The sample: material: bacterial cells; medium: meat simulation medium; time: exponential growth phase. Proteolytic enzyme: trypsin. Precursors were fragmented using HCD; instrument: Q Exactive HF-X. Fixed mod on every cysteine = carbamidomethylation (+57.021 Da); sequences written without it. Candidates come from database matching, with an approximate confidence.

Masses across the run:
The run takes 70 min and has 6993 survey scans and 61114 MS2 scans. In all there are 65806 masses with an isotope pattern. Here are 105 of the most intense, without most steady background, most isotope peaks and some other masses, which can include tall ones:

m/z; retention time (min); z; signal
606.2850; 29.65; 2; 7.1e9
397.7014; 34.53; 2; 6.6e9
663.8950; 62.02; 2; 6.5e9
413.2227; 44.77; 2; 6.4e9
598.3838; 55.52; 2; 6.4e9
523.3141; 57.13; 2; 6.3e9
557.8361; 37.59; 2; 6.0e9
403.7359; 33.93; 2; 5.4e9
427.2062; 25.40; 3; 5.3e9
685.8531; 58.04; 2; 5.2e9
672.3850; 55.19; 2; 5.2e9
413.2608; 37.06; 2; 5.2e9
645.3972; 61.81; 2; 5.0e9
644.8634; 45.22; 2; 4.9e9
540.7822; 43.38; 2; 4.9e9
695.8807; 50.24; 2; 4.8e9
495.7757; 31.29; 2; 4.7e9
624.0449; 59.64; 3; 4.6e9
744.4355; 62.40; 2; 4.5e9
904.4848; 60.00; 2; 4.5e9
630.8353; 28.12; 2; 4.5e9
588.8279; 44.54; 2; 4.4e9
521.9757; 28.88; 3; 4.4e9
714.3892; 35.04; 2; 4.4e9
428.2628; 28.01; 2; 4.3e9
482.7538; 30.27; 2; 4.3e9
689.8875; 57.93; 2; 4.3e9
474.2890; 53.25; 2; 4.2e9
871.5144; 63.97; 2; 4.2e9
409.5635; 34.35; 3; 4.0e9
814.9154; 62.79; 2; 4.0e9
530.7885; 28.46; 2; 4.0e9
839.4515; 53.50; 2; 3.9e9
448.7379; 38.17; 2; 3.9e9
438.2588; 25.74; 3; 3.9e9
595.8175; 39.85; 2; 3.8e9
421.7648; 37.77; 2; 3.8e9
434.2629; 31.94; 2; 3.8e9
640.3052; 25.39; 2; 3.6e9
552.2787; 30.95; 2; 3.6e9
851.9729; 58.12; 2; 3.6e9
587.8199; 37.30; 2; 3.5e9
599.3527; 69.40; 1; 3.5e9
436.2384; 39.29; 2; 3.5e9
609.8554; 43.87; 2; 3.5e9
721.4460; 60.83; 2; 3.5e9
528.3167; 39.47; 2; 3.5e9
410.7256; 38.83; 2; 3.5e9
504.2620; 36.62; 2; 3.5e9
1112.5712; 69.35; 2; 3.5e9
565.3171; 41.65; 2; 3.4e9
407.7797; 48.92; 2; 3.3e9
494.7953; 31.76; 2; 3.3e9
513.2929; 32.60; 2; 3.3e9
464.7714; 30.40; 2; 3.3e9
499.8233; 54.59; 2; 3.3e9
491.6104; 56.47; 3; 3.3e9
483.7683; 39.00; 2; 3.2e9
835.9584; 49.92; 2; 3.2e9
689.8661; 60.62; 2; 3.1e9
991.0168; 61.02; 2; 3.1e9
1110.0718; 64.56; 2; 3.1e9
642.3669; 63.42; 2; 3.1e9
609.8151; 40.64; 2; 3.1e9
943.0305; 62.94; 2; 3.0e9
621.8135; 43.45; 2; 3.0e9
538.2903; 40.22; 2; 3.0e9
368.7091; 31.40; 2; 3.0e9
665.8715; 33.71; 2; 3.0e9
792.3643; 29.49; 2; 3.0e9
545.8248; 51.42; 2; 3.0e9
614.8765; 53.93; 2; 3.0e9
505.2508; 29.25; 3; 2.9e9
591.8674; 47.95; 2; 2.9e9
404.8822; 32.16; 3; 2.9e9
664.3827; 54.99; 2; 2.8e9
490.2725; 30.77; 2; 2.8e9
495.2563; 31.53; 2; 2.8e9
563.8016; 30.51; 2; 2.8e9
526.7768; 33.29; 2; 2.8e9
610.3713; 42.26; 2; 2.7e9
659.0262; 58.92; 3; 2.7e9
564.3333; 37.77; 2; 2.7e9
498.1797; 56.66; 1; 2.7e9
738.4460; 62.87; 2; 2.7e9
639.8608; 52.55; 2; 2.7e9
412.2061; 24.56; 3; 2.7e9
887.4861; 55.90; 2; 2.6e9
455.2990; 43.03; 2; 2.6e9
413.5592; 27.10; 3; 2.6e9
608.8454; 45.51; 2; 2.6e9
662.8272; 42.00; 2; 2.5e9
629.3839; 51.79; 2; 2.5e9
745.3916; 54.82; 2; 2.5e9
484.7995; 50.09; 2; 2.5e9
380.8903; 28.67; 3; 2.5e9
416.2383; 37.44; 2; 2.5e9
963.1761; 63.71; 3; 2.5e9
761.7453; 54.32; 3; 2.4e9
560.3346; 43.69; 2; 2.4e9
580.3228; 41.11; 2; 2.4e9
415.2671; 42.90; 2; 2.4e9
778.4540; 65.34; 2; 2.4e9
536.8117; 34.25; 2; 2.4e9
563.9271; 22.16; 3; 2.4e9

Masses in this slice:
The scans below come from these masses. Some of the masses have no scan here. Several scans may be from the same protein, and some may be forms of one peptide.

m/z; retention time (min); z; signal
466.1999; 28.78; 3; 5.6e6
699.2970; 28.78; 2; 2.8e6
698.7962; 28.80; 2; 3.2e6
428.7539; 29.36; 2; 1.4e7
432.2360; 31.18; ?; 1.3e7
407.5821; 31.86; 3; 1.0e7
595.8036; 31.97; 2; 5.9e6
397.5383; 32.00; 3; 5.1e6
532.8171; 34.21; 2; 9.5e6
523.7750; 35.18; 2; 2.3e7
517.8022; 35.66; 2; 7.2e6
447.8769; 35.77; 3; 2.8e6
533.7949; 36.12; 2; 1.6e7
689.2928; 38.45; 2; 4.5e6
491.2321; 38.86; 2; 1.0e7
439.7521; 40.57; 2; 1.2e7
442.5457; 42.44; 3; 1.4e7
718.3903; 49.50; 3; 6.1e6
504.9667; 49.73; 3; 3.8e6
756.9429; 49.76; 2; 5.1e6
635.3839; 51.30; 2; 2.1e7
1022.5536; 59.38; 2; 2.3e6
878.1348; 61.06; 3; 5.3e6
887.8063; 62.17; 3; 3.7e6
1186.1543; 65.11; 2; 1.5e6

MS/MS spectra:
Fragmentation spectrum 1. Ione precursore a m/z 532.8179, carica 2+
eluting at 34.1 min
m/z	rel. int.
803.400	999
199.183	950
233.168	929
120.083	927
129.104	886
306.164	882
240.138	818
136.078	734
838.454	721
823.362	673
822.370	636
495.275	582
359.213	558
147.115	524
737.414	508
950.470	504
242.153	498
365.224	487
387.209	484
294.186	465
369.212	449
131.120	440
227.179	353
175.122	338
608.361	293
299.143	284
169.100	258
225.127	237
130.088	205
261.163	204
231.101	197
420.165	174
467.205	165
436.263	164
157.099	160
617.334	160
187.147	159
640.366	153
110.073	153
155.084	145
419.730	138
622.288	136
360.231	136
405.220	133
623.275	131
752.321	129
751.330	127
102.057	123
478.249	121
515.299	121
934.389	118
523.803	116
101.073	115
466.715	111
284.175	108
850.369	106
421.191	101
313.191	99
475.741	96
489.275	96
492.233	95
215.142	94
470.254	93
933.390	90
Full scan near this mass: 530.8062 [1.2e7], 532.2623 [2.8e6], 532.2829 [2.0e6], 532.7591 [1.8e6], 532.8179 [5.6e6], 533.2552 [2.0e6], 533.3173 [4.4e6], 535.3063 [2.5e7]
Peptide: LLTELPNHK (fairly confident)
Fragment assignments: immonium E = 102.057 | immonium H = 110.073 | y1-18 = 129.104 | y1-17 = 130.088 | y1 = 147.115 | a2 = 199.183 | b2 = 227.179 | y2 = 284.175 | y7^2+ = 419.730 | y4-17 = 478.249 | y4 = 495.275 | y5 = 608.361 | y7 = 838.454
Further peaks fit a co-eluting peptide: IQAEMANMR (2+), giving y1 = 175.122 | b2 = 242.153 | y2 = 306.164 | b3 = 313.191 | y5 = 622.288 | y6 = 751.330 | y7 = 822.370

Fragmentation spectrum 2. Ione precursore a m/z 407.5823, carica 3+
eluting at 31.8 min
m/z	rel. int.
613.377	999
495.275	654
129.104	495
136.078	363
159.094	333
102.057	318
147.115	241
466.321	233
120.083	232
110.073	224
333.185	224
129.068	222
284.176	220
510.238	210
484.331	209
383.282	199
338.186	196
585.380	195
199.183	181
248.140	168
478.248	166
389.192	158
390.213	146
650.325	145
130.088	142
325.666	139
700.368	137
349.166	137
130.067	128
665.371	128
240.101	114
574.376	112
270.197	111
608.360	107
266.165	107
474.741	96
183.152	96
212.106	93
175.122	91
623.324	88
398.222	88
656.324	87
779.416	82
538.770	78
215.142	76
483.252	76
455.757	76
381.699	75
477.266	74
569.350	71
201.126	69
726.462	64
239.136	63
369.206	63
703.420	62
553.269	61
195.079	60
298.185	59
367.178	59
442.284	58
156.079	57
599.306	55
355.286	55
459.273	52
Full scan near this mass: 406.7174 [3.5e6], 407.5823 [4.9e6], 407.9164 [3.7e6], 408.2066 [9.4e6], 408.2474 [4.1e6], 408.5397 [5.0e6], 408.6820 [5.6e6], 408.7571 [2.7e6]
Against scan 1, this peptide measures about 156.10 Da heavier. Shared peaks include that scan's y1, y2, y4 and y5. Shifted by that mass: scan 1's b2 to 383.282 (b3 here).
Peptide: RLLTELPNHK (confident)
Fragment assignments: immonium E = 102.057 | immonium H = 110.073 | y1-18 = 129.104 | y1-17 = 130.088 | y1 = 147.115 | y4^2+ = 248.140 | y2-18 = 266.165 | b2 = 270.197 | y2 = 284.176 | b5-18^2+ = 298.185 | internal-PNH = 349.166 | a3 = 355.286 | y6^2+ = 369.206 | b3 = 383.282 | y3 = 398.222 | b4-18 = 466.321 | y4-18 = 477.266 | y4-17 = 478.248 | b4 = 484.331 | y4 = 495.275 | a5 = 585.380 | y5 = 608.360 | b5 = 613.377 | b6 = 726.462

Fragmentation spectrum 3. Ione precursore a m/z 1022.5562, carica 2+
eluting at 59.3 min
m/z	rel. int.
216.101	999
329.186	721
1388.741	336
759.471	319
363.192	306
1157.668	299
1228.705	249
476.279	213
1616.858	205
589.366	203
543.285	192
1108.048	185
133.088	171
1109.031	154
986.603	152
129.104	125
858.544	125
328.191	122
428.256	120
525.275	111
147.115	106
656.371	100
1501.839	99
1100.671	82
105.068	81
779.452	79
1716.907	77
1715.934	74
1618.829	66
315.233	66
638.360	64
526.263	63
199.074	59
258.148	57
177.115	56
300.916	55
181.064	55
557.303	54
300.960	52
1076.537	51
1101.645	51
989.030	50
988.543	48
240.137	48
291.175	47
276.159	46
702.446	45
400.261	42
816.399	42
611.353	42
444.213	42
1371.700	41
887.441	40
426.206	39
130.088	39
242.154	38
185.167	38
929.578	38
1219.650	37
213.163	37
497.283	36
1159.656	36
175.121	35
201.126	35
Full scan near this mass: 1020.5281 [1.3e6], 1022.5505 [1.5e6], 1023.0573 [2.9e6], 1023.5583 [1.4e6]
Peptide: SQIVDLCAGNGAVGLLLSEK (confident)
Fragment assignments: y1-18 = 129.104 | y1-17 = 130.088 | y1 = 147.115 | internal-IV-28 = 185.167 | b2-17 = 199.074 | internal-LS = 201.126 | internal-IV = 213.163 | b2 = 216.101 | internal-QI = 242.154 | y2-18 = 258.148 | y2 = 276.159 | internal-IVD = 328.191 | b3 = 329.186 | y3 = 363.192 | a4 = 400.261 | b4 = 428.256 | y4 = 476.279 | b5-18 = 525.275 | b5-17 = 526.263 | b5 = 543.285 | y5 = 589.366 | b6-18 = 638.360 | b6 = 656.371 | y6 = 702.446 | y7 = 759.471 | b7 = 816.399 | y8 = 858.544 | b8 = 887.441 | y9 = 929.578 | y10 = 986.603 | y12 = 1157.668 | y13 = 1228.705 | y14 = 1388.741 | y16 = 1616.858 | y17 = 1715.934

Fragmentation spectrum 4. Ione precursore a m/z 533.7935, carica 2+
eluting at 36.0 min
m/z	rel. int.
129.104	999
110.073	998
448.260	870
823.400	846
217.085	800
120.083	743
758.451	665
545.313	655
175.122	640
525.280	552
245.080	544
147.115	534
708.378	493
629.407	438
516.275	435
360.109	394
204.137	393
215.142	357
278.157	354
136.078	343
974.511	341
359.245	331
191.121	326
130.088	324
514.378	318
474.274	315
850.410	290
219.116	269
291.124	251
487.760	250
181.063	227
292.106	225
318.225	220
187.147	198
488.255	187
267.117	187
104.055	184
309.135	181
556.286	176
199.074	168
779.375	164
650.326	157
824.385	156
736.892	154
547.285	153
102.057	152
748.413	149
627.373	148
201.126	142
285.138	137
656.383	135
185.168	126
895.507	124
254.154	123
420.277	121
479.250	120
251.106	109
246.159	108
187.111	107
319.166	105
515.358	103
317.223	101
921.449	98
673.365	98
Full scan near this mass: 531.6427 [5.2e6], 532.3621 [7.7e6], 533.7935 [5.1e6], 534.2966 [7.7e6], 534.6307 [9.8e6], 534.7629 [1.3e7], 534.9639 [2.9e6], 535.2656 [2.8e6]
Peptide: GNHEDLLLR (confident)
Fragment assignments: immonium E = 102.057 | immonium H = 110.073 | y1 = 175.122 | b3-18 = 291.124 | b3-17 = 292.106 | b3 = 309.135 | y7^2+ = 448.260 | y4 = 514.378 | parent-17^2+ = 525.280 | y5 = 629.407 | y6 = 758.451 | b7 = 779.375 | y7 = 895.507

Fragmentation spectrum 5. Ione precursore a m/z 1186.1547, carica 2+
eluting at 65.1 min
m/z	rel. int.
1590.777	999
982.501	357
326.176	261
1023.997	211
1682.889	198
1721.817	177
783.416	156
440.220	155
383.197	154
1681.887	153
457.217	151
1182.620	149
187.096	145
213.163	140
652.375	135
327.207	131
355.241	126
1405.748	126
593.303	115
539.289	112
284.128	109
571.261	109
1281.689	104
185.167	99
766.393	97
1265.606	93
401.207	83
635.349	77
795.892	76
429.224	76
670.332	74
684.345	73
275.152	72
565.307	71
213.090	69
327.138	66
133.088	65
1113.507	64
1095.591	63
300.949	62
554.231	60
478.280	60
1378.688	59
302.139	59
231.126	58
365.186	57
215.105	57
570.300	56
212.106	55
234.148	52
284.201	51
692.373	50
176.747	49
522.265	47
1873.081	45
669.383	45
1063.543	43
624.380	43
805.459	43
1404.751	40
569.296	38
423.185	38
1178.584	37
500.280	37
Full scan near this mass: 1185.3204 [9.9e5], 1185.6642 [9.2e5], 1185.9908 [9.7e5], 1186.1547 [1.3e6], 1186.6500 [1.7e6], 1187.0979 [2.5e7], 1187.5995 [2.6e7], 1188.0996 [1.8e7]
Peptide: unidentified

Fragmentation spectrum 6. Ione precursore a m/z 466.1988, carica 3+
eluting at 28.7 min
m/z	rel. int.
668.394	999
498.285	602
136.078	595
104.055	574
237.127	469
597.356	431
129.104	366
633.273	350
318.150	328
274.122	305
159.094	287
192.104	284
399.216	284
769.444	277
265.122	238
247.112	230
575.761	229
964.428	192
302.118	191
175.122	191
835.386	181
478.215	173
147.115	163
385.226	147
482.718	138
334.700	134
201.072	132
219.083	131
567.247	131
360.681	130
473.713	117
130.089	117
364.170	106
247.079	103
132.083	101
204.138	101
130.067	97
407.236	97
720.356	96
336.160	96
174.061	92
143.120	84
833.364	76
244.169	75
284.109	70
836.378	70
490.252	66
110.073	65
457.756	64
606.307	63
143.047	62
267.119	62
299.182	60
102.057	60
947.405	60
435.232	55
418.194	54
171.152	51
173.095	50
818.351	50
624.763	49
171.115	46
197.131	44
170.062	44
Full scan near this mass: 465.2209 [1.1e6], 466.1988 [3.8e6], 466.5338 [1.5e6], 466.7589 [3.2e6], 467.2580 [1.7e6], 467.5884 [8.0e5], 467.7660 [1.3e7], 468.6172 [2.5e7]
Peptide: MDWEDNKNCGK (confident)
Fragment assignments: immonium E = 102.057 | immonium M = 104.055 | y1-18 = 129.104 | y1-17 = 130.089 | y1 = 147.115 | immonium W = 159.094 | y2 = 204.138 | a2 = 219.083 | b2 = 247.079 | y6^2+ = 360.681 | y3 = 364.170 | y7^2+ = 418.194 | y8-18^2+ = 473.713 | y4 = 478.215 | y8^2+ = 482.718 | y9-17^2+ = 567.247 | y9^2+ = 575.761 | y5 = 606.307 | y10-17^2+ = 624.763 | y10^2+ = 633.273 | y6 = 720.356 | y7-17 = 818.351 | y7 = 835.386 | y8-17 = 947.405 | y8 = 964.428

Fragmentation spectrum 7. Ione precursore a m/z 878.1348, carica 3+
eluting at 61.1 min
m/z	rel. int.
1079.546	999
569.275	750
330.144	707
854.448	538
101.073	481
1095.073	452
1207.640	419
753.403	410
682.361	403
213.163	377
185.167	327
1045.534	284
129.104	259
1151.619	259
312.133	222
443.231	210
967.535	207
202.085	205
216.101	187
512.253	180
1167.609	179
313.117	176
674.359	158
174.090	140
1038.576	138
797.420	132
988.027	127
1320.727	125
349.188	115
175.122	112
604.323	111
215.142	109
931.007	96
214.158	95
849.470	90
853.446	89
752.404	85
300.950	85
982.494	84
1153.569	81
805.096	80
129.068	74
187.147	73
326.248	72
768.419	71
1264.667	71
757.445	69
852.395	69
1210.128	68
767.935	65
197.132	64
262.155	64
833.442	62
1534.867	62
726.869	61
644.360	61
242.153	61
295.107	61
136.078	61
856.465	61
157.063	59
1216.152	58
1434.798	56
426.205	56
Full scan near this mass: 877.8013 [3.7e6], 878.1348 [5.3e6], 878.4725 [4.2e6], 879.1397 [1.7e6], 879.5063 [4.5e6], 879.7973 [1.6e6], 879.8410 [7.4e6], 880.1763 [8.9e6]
Peptide: NSQIVDNYYTLIKPETPFFWR with an M+1 precursor (fairly confident)
Fragment assignments: immonium Q = 101.073 | immonium Y = 136.078 | a2 = 174.090 | y1 = 175.122 | internal-IV-28 = 185.167 | internal-TL-28 = 187.147 | internal-TL-18 = 197.132 | b2 = 202.085 | internal-IV = 213.163 | internal-QI-28 = 214.158 | internal-TL = 215.142 | internal-SQ = 216.101 | internal-QI = 242.153 | b3-18 = 312.133 | b3-17 = 313.117 | b3 = 330.144 | b4-17 = 426.205 | b4 = 443.231 | y9^2+ = 604.323 | y5 = 752.404 | y5 isotope = 753.403 | y12^2+ = 767.935 | y13^2+ = 849.470 | y6 = 853.446 | y6 isotope = 854.448 | y14^2+ = 931.007 | y7 = 982.494 | y15^2+ = 988.027 | y16^2+ = 1045.534 | y8 = 1079.546 | y17^2+ = 1095.073 | y18^2+ = 1151.619 | y9 = 1207.640 | y10 = 1320.727 | y12 = 1534.867

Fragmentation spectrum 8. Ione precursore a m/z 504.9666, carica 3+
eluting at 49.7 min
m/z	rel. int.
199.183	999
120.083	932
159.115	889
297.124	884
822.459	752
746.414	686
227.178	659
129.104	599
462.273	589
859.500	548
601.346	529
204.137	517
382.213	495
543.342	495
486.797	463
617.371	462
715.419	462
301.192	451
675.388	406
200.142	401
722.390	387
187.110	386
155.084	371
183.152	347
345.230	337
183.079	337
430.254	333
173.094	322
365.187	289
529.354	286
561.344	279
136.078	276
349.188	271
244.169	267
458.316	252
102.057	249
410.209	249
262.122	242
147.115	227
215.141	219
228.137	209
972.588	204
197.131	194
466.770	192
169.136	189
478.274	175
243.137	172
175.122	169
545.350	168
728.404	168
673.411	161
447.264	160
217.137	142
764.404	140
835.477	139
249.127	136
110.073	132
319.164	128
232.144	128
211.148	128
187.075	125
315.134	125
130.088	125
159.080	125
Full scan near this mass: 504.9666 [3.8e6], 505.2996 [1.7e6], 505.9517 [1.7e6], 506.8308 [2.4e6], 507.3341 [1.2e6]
Peptide: EANILLIEGIKDGK (confident)
Fragment assignments: a1 = 102.057 | y1-18 = 129.104 | y1-17 = 130.088 | y1 = 147.115 | a2 = 173.094 | b2-18 = 183.079 | y2-17 = 187.110 | y2 = 204.137 | b3-18 = 297.124 | b3 = 315.134 | y3 = 319.164 | b4-18 = 410.209 | y8^2+ = 430.254 | y4 = 447.264 | y9^2+ = 486.797 | y10^2+ = 543.342 | y6 = 617.371 | y7-18 = 728.404 | y7 = 746.414 | y8 = 859.500 | y9 = 972.588

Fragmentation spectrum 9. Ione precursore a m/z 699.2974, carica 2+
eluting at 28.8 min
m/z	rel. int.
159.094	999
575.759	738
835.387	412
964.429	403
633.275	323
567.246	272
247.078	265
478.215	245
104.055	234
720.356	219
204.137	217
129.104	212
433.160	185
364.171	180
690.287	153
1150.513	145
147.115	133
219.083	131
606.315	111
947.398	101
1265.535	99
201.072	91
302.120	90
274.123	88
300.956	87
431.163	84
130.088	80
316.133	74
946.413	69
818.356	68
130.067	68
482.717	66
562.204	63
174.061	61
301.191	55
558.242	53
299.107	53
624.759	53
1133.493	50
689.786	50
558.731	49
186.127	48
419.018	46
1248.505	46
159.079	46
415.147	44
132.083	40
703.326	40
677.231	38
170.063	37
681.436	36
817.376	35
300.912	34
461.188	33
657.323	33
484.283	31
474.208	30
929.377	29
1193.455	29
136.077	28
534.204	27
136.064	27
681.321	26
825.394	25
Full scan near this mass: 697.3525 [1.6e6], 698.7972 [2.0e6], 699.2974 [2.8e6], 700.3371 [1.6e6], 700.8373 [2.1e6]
Peptide: MDWEDNKNCGK with an M+1 precursor (confident)
Fragment assignments: immonium M = 104.055 | y1-18 = 129.104 | y1-17 = 130.088 | y1 = 147.115 | immonium W = 159.094 | y2-18 = 186.127 | y2 = 204.137 | a2 = 219.083 | b2 = 247.078 | internal-DW-28 = 274.123 | internal-DW = 302.120 | internal-WE = 316.133 | y3 = 364.171 | b3-18 = 415.147 | internal-DWE = 431.163 | b3 = 433.160 | y4-17 = 461.188 | y8-17^2+ = 474.208 | y4 = 478.215 | y8^2+ = 482.717 | b4 = 562.204 | y9-17^2+ = 567.246 | y9^2+ = 575.759 | y5 = 606.315 | y10-17^2+ = 624.759 | y10^2+ = 633.275 | b5 = 677.231 | parent-18^2+ = 689.786 | parent-17^2+ = 690.287 | y6-17 = 703.326 | y6 = 720.356 | y7-18 = 817.376 | y7-17 = 818.356 | y7 = 835.387 | y8-18 = 946.413 | y8-17 = 947.398 | y8 = 964.429 | y9-17 = 1133.493 | y9 = 1150.513 | b9 = 1193.455 | y10-17 = 1248.505 | y10 = 1265.535

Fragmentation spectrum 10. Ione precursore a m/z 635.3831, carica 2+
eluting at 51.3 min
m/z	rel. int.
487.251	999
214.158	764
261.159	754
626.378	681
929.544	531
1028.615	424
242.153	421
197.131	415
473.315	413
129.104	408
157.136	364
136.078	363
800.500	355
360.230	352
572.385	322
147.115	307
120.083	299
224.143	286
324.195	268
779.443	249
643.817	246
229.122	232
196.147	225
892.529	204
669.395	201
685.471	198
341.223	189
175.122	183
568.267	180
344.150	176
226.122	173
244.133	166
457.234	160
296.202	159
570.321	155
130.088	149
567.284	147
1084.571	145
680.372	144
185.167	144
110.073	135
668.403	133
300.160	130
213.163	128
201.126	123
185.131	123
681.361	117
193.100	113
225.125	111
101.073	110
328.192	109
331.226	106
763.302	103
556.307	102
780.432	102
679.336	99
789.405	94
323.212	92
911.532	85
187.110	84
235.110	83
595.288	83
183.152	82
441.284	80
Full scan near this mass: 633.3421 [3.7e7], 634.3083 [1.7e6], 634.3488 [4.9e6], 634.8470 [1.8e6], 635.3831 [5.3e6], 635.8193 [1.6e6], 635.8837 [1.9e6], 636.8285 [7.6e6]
Peptide: QLVEDIVLVNK (confident)
Fragment assignments: a1 = 101.073 | y1-18 = 129.104 | y1-17 = 130.088 | y1 = 147.115 | internal-LV-28 = 185.167 | internal-VE-28 = 201.126 | internal-LV = 213.163 | a2 = 214.158 | b2-18 = 224.143 | b2-17 = 225.125 | internal-VE = 229.122 | b2 = 242.153 | y2-17 = 244.133 | y2 = 261.159 | b3-18 = 323.212 | b3-17 = 324.195 | internal-DIV = 328.192 | b3 = 341.223 | internal-VED = 344.150 | y3 = 360.230 | internal-LVED = 457.234 | y4 = 473.315 | b5-18 = 567.284 | b5-17 = 568.267 | y5 = 572.385 | parent-18^2+ = 626.378 | b6-18 = 680.372 | b6-17 = 681.361 | y6 = 685.471 | b7-18 = 779.443 | b7-17 = 780.432 | y7 = 800.500 | b8-18 = 892.529 | y8-18 = 911.532 | y8 = 929.544 | y9 = 1028.615

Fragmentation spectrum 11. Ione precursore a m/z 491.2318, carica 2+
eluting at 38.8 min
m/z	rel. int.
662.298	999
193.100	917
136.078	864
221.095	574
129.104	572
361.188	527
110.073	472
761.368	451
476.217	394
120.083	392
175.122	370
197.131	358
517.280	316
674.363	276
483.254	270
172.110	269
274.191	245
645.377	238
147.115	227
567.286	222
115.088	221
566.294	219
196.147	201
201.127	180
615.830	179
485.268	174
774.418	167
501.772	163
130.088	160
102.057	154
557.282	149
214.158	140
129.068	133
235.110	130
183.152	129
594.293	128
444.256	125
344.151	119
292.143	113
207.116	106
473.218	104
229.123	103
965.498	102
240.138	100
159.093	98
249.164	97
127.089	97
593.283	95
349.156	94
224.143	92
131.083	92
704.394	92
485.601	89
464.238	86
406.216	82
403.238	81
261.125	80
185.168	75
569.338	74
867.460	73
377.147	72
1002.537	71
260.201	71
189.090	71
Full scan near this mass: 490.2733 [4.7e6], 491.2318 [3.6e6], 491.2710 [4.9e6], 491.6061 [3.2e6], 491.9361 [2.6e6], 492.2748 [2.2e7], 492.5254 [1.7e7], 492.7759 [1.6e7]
Peptide: GYVWDGER (confident)
Fragment assignments: immonium E = 102.057 | immonium Y = 136.078 | immonium W = 159.093 | y1 = 175.122 | a2 = 193.100 | b2 = 221.095 | y3 = 361.188 | y4 = 476.217 | y5 = 662.298 | y6 = 761.368
Further peaks fit a co-eluting peptide: QIVEDLEKNEVR (3+), giving y2 = 274.191 | y3 = 403.238 | y4 = 517.280 | y5 = 645.377 | y6 = 774.418 | y8 = 1002.537

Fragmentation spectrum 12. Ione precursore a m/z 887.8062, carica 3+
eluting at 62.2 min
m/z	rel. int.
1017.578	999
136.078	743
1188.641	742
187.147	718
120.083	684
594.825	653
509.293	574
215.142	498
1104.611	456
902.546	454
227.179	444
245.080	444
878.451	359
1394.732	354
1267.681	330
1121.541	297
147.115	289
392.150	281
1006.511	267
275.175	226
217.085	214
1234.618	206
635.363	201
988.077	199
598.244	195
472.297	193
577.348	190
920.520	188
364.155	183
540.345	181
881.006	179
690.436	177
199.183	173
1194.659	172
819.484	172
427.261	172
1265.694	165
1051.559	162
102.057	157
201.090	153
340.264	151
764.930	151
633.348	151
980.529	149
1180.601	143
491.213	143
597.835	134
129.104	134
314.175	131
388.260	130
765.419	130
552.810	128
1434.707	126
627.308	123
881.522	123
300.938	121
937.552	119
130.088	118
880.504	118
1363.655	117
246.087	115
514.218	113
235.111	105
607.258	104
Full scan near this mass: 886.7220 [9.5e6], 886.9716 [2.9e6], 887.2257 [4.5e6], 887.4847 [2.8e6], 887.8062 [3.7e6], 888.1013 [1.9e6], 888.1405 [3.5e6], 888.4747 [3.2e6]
Peptide: TLESLLHTGLEAEYSPTEISMLVK (fairly confident)
Fragment assignments: immonium E = 102.057 | y1-18 = 129.104 | y1-17 = 130.088 | immonium Y = 136.078 | y1 = 147.115 | a2 = 187.147 | b2 = 215.142 | internal-LEA = 314.175 | internal-AEY = 364.155 | y9^2+ = 509.293 | y10^2+ = 552.810 | y5 = 577.348 | b11^2+ = 597.835 | b12^2+ = 633.348 | y6 = 690.436 | y8 = 920.520 | y9 = 1017.578 | y10 = 1104.611 | b11 = 1194.659 | b12 = 1265.694 | y11 = 1267.681 | b13 = 1394.732
Further peaks fit a co-eluting peptide: ILIAELDGAGADYPLSR (2+), giving b2 = 227.179 | b3 = 340.264 | y4 = 472.297 | b5 = 540.345 | y5 = 635.363 | y8 = 878.451 | y10 = 1006.511 | y11 = 1121.541 | y12 = 1234.618 | y14 = 1434.707

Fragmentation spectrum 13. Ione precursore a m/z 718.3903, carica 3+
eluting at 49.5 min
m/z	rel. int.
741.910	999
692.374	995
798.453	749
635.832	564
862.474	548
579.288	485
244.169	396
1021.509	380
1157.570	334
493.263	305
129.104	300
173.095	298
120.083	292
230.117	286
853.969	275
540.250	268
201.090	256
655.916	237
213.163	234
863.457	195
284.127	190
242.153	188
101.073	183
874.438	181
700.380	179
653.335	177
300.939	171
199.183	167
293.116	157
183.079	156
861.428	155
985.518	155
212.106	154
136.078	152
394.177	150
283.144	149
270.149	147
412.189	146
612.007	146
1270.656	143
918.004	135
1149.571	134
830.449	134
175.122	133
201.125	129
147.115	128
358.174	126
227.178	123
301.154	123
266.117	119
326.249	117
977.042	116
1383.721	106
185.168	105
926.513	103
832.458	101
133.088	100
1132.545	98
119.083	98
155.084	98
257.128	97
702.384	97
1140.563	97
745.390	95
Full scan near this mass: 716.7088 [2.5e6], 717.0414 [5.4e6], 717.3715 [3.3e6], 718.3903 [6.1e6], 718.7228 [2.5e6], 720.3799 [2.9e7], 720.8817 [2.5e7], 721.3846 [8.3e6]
Peptide: EATQQLVLIGDLGDRGENPK (confident)
Fragment assignments: immonium Q = 101.073 | y1-18 = 129.104 | y1 = 147.115 | a2 = 173.095 | b2-18 = 183.079 | internal-LV-28 = 185.168 | internal-LI-28 = 199.183 | b2 = 201.090 | internal-NP = 212.106 | internal-LV = 213.163 | internal-LI = 227.178 | internal-TQ = 230.117 | internal-QL = 242.153 | y2 = 244.169 | internal-QQ = 257.128 | internal-ATQ-18 = 283.144 | b3-18 = 284.127 | internal-ATQ = 301.154 | internal-LVL = 326.249 | b4-18 = 412.189 | y9^2+ = 493.263 | b5-18 = 540.250 | y11^2+ = 579.288 | y12^2+ = 635.832 | b6-18 = 653.335 | y13^2+ = 692.374 | y6 = 700.380 | y14^2+ = 741.910 | y15^2+ = 798.453 | y16-17^2+ = 853.969 | y17-17^2+ = 918.004 | y17^2+ = 926.513 | y18^2+ = 977.042 | y9 = 985.518 | y11 = 1157.570 | y12 = 1270.656

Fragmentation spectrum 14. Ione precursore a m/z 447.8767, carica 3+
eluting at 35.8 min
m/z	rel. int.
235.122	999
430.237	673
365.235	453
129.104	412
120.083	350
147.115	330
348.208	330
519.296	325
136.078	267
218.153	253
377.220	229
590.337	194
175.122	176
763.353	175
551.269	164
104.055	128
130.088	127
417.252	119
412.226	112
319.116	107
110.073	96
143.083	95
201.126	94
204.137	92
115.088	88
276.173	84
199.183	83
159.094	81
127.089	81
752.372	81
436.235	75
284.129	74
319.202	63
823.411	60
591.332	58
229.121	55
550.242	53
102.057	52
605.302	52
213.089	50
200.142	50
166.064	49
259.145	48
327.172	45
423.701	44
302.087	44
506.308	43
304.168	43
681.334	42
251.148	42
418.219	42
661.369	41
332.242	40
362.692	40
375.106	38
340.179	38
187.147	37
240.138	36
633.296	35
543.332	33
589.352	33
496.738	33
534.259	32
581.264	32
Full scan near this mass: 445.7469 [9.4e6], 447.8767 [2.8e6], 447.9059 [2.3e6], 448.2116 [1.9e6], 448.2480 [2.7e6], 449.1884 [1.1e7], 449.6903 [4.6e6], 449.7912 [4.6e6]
Peptide: VWDDM[Oxidation]KPCFK (fairly confident)
Fragment assignments: immonium M = 104.055 | immonium F = 120.083 | y1-17 = 130.088 | y1 = 147.115 | immonium W = 159.094 | y2-18 = 276.173 | y5^2+ = 340.179 | y4 = 551.269

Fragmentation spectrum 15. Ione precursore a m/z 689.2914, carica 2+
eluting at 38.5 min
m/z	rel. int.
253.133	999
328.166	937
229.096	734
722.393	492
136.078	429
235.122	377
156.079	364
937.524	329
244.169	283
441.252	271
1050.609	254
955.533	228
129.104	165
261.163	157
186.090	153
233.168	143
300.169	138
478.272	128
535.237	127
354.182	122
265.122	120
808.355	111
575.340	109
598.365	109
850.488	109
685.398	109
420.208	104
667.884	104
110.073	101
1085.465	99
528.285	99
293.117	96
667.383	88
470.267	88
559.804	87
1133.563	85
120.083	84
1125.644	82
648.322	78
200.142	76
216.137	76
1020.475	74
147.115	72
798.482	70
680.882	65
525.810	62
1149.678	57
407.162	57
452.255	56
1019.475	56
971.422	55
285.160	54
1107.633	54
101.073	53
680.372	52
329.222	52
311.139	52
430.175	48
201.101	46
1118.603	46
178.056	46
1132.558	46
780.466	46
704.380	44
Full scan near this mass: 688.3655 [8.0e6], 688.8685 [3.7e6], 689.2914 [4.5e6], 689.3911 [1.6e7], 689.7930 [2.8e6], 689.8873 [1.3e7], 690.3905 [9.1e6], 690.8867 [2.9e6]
Peptide: YENYCLN[Deamidated]GGMR (fairly confident)
Fragment assignments: immonium Y = 136.078 | a2 = 265.122 | b2 = 293.117 | b3 = 407.162 | y4 = 420.208 | y5 = 535.237 | y6 = 648.322 | y7 = 808.355 | y8 = 971.422 | y9 = 1085.465

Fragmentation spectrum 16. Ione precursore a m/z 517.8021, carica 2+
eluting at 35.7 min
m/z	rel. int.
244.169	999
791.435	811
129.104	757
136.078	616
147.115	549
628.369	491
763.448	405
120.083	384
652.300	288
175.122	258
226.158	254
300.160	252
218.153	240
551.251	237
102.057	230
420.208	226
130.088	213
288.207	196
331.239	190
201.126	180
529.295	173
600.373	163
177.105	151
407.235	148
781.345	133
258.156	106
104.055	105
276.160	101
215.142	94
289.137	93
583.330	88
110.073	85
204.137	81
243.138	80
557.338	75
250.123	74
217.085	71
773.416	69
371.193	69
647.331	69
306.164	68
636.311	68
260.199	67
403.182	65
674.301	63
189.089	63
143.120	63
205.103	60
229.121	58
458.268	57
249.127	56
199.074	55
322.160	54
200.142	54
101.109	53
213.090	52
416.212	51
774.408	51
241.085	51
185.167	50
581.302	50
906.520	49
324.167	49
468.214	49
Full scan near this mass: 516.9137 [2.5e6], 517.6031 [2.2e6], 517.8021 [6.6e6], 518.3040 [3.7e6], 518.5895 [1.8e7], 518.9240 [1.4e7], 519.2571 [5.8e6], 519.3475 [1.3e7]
Peptide: RMQLVYPK (confident)
Fragment assignments: immonium K = 101.109 | immonium M = 104.055 | y1-18 = 129.104 | y1-17 = 130.088 | immonium Y = 136.078 | y1 = 147.115 | y2-18 = 226.158 | y2 = 244.169 | y3 = 407.235 | b3 = 416.212 | b4 = 529.295 | a5 = 600.373 | b5 = 628.369 | b6-18 = 773.416 | b6-17 = 774.408 | b6 = 791.435
Further peaks fit a co-eluting peptide: KIESVSEETMNMR (3+), giving y1 = 175.122 | y2 = 306.164 | y3 = 420.208 | b4 = 458.268 | y4 = 551.251 | b5 = 557.338 | y5 = 652.300 | y6 = 781.345

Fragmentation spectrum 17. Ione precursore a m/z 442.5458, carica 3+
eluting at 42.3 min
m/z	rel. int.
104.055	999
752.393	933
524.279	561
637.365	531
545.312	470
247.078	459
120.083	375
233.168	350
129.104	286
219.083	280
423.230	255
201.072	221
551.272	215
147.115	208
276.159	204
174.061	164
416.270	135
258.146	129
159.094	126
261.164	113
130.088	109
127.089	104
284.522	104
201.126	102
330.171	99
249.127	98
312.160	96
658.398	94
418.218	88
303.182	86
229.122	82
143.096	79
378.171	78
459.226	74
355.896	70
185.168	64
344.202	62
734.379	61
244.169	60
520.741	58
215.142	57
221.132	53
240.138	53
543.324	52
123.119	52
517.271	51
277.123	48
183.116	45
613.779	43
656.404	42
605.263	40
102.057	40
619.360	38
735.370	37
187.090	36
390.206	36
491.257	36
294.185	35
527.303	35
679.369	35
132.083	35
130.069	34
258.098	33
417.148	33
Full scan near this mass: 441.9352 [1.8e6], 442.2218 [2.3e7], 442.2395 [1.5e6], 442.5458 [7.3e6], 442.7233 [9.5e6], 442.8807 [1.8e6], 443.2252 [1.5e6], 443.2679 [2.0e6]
Peptide: VWDDMKPCFK (confident)
Fragment assignments: immonium M = 104.055 | immonium F = 120.083 | y1-18 = 129.104 | y1-17 = 130.088 | y1 = 147.115 | immonium W = 159.094 | y2 = 294.185 | internal-WDD = 417.148 | y8^2+ = 520.741 | y4 = 551.272 | y9-17^2+ = 605.263 | y9^2+ = 613.779 | y5 = 679.369
Further peaks fit a co-eluting peptide: MDITFEK (2+), giving b2 = 247.078 | y2 = 276.159 | y3 = 423.230 | y4 = 524.279 | y5 = 637.365 | y6 = 752.393

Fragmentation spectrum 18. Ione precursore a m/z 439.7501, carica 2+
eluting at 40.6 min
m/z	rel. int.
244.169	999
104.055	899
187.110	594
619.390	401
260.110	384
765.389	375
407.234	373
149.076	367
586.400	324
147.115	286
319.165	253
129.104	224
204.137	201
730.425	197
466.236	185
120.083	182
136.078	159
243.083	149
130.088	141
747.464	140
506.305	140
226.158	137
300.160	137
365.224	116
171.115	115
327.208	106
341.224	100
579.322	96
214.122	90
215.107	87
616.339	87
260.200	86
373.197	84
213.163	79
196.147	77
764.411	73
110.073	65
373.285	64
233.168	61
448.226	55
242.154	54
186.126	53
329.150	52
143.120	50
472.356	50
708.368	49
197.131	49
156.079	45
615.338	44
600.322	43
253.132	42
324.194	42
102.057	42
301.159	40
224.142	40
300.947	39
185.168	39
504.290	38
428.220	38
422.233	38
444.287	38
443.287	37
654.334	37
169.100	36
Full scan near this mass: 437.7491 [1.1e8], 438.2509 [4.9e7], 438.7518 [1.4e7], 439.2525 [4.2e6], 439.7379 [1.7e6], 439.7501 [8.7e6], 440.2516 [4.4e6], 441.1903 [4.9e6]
Compared with scan 16, this peptide measures about 156.10 Da lighter. Shared peaks include scan 16's y1, y2 and y3. Shifted by that mass: that scan's b3 to 260.110 (b2 here), b4 to 373.197 (b3 here).
Peptide: MQLVYPK (confident)
Fragment assignments: immonium M = 104.055 | y1-18 = 129.104 | y1-17 = 130.088 | immonium Y = 136.078 | y1 = 147.115 | internal-LV-28 = 185.168 | internal-LV = 213.163 | y2-18 = 226.158 | internal-QL = 242.154 | b2-17 = 243.083 | y2 = 244.169 | b2 = 260.110 | internal-QLV = 341.224 | b3 = 373.197 | y3 = 407.234 | internal-QLVY = 504.290 | y4 = 506.305 | y5 = 619.390 | y6-17 = 730.425

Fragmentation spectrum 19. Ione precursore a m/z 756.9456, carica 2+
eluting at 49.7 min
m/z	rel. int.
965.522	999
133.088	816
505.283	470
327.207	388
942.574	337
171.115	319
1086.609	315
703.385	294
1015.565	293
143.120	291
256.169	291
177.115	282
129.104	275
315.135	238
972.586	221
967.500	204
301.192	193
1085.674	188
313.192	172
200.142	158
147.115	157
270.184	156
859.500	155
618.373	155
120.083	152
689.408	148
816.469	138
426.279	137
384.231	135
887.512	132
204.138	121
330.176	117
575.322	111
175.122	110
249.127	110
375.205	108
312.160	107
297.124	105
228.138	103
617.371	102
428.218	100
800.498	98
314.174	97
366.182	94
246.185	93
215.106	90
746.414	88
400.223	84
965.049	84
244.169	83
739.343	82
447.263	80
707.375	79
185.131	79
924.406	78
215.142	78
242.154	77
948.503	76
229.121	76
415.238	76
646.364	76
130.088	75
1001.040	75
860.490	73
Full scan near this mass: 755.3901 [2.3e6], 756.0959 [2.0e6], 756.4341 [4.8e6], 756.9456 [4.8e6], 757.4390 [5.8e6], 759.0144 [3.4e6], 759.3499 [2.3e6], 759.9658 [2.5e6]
The same neutral mass as scan 8, in a different charge state and at about the same time. The peaks in common include that scan's b3, y1, y2, y4, y6, y7, y8 and y9.
Peptide: EANILLIEGIKDGK (confident)
Fragment assignments: y1-18 = 129.104 | y1-17 = 130.088 | y1 = 147.115 | y2 = 204.138 | b3-18 = 297.124 | b3 = 315.135 | a4 = 400.223 | b4 = 428.218 | y4 = 447.263 | y6 = 617.371 | y7 = 746.414 | y8 = 859.500 | y9 = 972.586 | y10 = 1085.674

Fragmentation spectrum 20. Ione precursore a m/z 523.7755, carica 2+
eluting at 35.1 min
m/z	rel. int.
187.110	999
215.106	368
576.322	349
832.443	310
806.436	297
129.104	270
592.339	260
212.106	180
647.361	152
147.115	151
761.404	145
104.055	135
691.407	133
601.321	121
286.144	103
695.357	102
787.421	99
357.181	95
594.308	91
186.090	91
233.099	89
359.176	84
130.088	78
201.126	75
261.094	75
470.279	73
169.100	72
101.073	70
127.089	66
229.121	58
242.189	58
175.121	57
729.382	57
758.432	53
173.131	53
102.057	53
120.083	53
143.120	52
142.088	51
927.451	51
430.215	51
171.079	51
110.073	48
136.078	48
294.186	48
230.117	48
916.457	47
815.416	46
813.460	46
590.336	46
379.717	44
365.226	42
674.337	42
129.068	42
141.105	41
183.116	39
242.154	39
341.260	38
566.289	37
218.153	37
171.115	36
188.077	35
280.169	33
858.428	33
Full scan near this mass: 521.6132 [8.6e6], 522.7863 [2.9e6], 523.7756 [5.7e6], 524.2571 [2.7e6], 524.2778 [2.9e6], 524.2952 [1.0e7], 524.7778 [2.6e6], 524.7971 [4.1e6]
Peptide: DVANAPNFAK (confident)
Fragment assignments: immonium F = 120.083 | y1-18 = 129.104 | y1-17 = 130.088 | internal-AP-28 = 141.105 | internal-VA-28 = 143.120 | y1 = 147.115 | internal-AP = 169.100 | internal-VA = 171.115 | internal-AN = 186.090 | a2 = 187.110 | y2-17 = 201.126 | internal-PN = 212.106 | b2 = 215.106 | y2 = 218.153 | b3 = 286.144 | internal-PNF = 359.176 | y3 = 365.226 | internal-APNF = 430.215 | y5 = 576.322 | y6 = 647.361 | y7 = 761.404 | y8-17 = 815.416 | y8 = 832.443

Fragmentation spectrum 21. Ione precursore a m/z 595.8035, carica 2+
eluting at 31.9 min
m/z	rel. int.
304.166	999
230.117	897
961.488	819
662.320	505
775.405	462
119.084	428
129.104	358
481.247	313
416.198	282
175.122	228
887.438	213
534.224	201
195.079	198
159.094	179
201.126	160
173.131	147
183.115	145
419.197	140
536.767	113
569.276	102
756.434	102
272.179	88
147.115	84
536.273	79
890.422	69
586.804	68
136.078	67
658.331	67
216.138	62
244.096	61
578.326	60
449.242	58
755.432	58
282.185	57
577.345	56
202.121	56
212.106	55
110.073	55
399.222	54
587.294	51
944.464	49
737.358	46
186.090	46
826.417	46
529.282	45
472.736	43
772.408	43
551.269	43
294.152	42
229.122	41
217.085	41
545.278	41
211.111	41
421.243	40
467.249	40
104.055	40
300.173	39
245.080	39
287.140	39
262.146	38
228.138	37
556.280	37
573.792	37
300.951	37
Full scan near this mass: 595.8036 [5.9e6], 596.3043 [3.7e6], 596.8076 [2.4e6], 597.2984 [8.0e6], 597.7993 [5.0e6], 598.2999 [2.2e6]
Peptide: TQWLKDDER (confident)
Fragment assignments: immonium W = 159.094 | y1 = 175.122 | a2 = 202.121 | b2-18 = 212.106 | internal-DE-28 = 217.085 | b2 = 230.117 | internal-DE = 245.080 | internal-WL-28 = 272.179 | y2-17 = 287.140 | internal-WL = 300.173 | y2 = 304.166 | b3 = 416.198 | y3 = 419.197 | y7-17^2+ = 472.736 | y7^2+ = 481.247 | b4 = 529.282 | y4 = 534.224 | y8-18^2+ = 536.273 | y8-17^2+ = 536.767 | y8^2+ = 545.278 | parent-17^2+ = 587.294 | y5 = 662.320 | b6 = 772.408 | y6 = 775.405 | b7 = 887.438 | y7-17 = 944.464 | y7 = 961.488

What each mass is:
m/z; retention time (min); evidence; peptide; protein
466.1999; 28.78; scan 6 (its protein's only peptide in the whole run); MDWEDNKNCGK; Diacylglycerol kinase family protein (A0AAW8R868) (rests on one peptide)
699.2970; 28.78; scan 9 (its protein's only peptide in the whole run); MDWEDNKNCGK with an M+1 precursor; Diacylglycerol kinase family protein (A0AAW8R868) (rests on one peptide)
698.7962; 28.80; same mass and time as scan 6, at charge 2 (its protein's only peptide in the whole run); MDWEDNKNCGK; Diacylglycerol kinase family protein (A0AAW8R868) (rests on one peptide)
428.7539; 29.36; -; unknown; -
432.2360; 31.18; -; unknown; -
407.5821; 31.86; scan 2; RLLTELPNHK; DNA polymerase III polC-type (A0A7Z8D0I1)
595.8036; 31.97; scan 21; TQWLKDDER; tRNA1(Val) (Adenine(37)-N6)-methyltransferase (A0AAW8R5L3)
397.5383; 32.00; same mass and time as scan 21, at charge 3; TQWLKDDER; tRNA1(Val) (Adenine(37)-N6)-methyltransferase (A0AAW8R5L3)
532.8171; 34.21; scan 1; LLTELPNHK; DNA polymerase III polC-type (A0A7Z8D0I1)
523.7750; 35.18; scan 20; DVANAPNFAK; DNA polymerase III polC-type (A0A7Z8D0I1)
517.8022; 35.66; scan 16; RMQLVYPK; tRNA1(Val) (Adenine(37)-N6)-methyltransferase (A0AAW8R5L3)
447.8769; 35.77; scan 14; VWDDM[Oxidation]KPCFK; DNA polymerase III polC-type (A0A7Z8D0I1)
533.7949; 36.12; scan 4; GNHEDLLLR; Serine/threonine protein phosphatase (A0A7Z8D003)
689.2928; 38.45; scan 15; YENYCLN[Deamidated]GGMR; Serine/threonine protein phosphatase (A0A7Z8D003)
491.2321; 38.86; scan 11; GYVWDGER; Serine/threonine protein phosphatase (A0A7Z8D003)
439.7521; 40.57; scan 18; MQLVYPK; tRNA1(Val) (Adenine(37)-N6)-methyltransferase (A0AAW8R5L3)
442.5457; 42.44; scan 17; VWDDMKPCFK; DNA polymerase III polC-type (A0A7Z8D0I1)
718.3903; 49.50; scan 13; EATQQLVLIGDLGDRGENPK; Serine/threonine protein phosphatase (A0A7Z8D003)
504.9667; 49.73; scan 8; EANILLIEGIKDGK; tRNA1(Val) (Adenine(37)-N6)-methyltransferase (A0AAW8R5L3)
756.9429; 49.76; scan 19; EANILLIEGIKDGK; tRNA1(Val) (Adenine(37)-N6)-methyltransferase (A0AAW8R5L3)
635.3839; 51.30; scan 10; QLVEDIVLVNK; Serine/threonine protein phosphatase (A0A7Z8D003)
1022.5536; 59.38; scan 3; SQIVDLCAGNGAVGLLLSEK; tRNA1(Val) (Adenine(37)-N6)-methyltransferase (A0AAW8R5L3)
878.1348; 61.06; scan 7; NSQIVDNYYTLIKPETPFFWR with an M+1 precursor; DNA polymerase III polC-type (A0A7Z8D0I1)
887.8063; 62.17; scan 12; TLESLLHTGLEAEYSPTEISMLVK; Serine/threonine protein phosphatase (A0A7Z8D003)
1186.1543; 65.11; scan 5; unknown; -

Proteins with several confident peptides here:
- Scans 1, 2, 7, 14, 17 and 20: 5 peptides of DNA polymerase III polC-type (CKN69_06970, A0A7Z8D0I1). These scans cover residues 28-48, 59-78 and 120-129 of its 177 residues.
- Scans 3, 8, 16, 18, 19 and 21: 5 peptides of tRNA1(Val) (Adenine(37)-N6)-methyltransferase (MX635_01600, A0AAW8R5L3). These scans cover residues 2-10, 49-68, 195-202 and 206-219 of its 251 residues.
- Scans 4, 10, 11, 12, 13 and 15: 6 peptides of Serine/threonine protein phosphatase (CKN69_05945, A0A7Z8D003). These scans cover residues 28-47, 67-75, 84-118 and 227-245 of its 245 residues.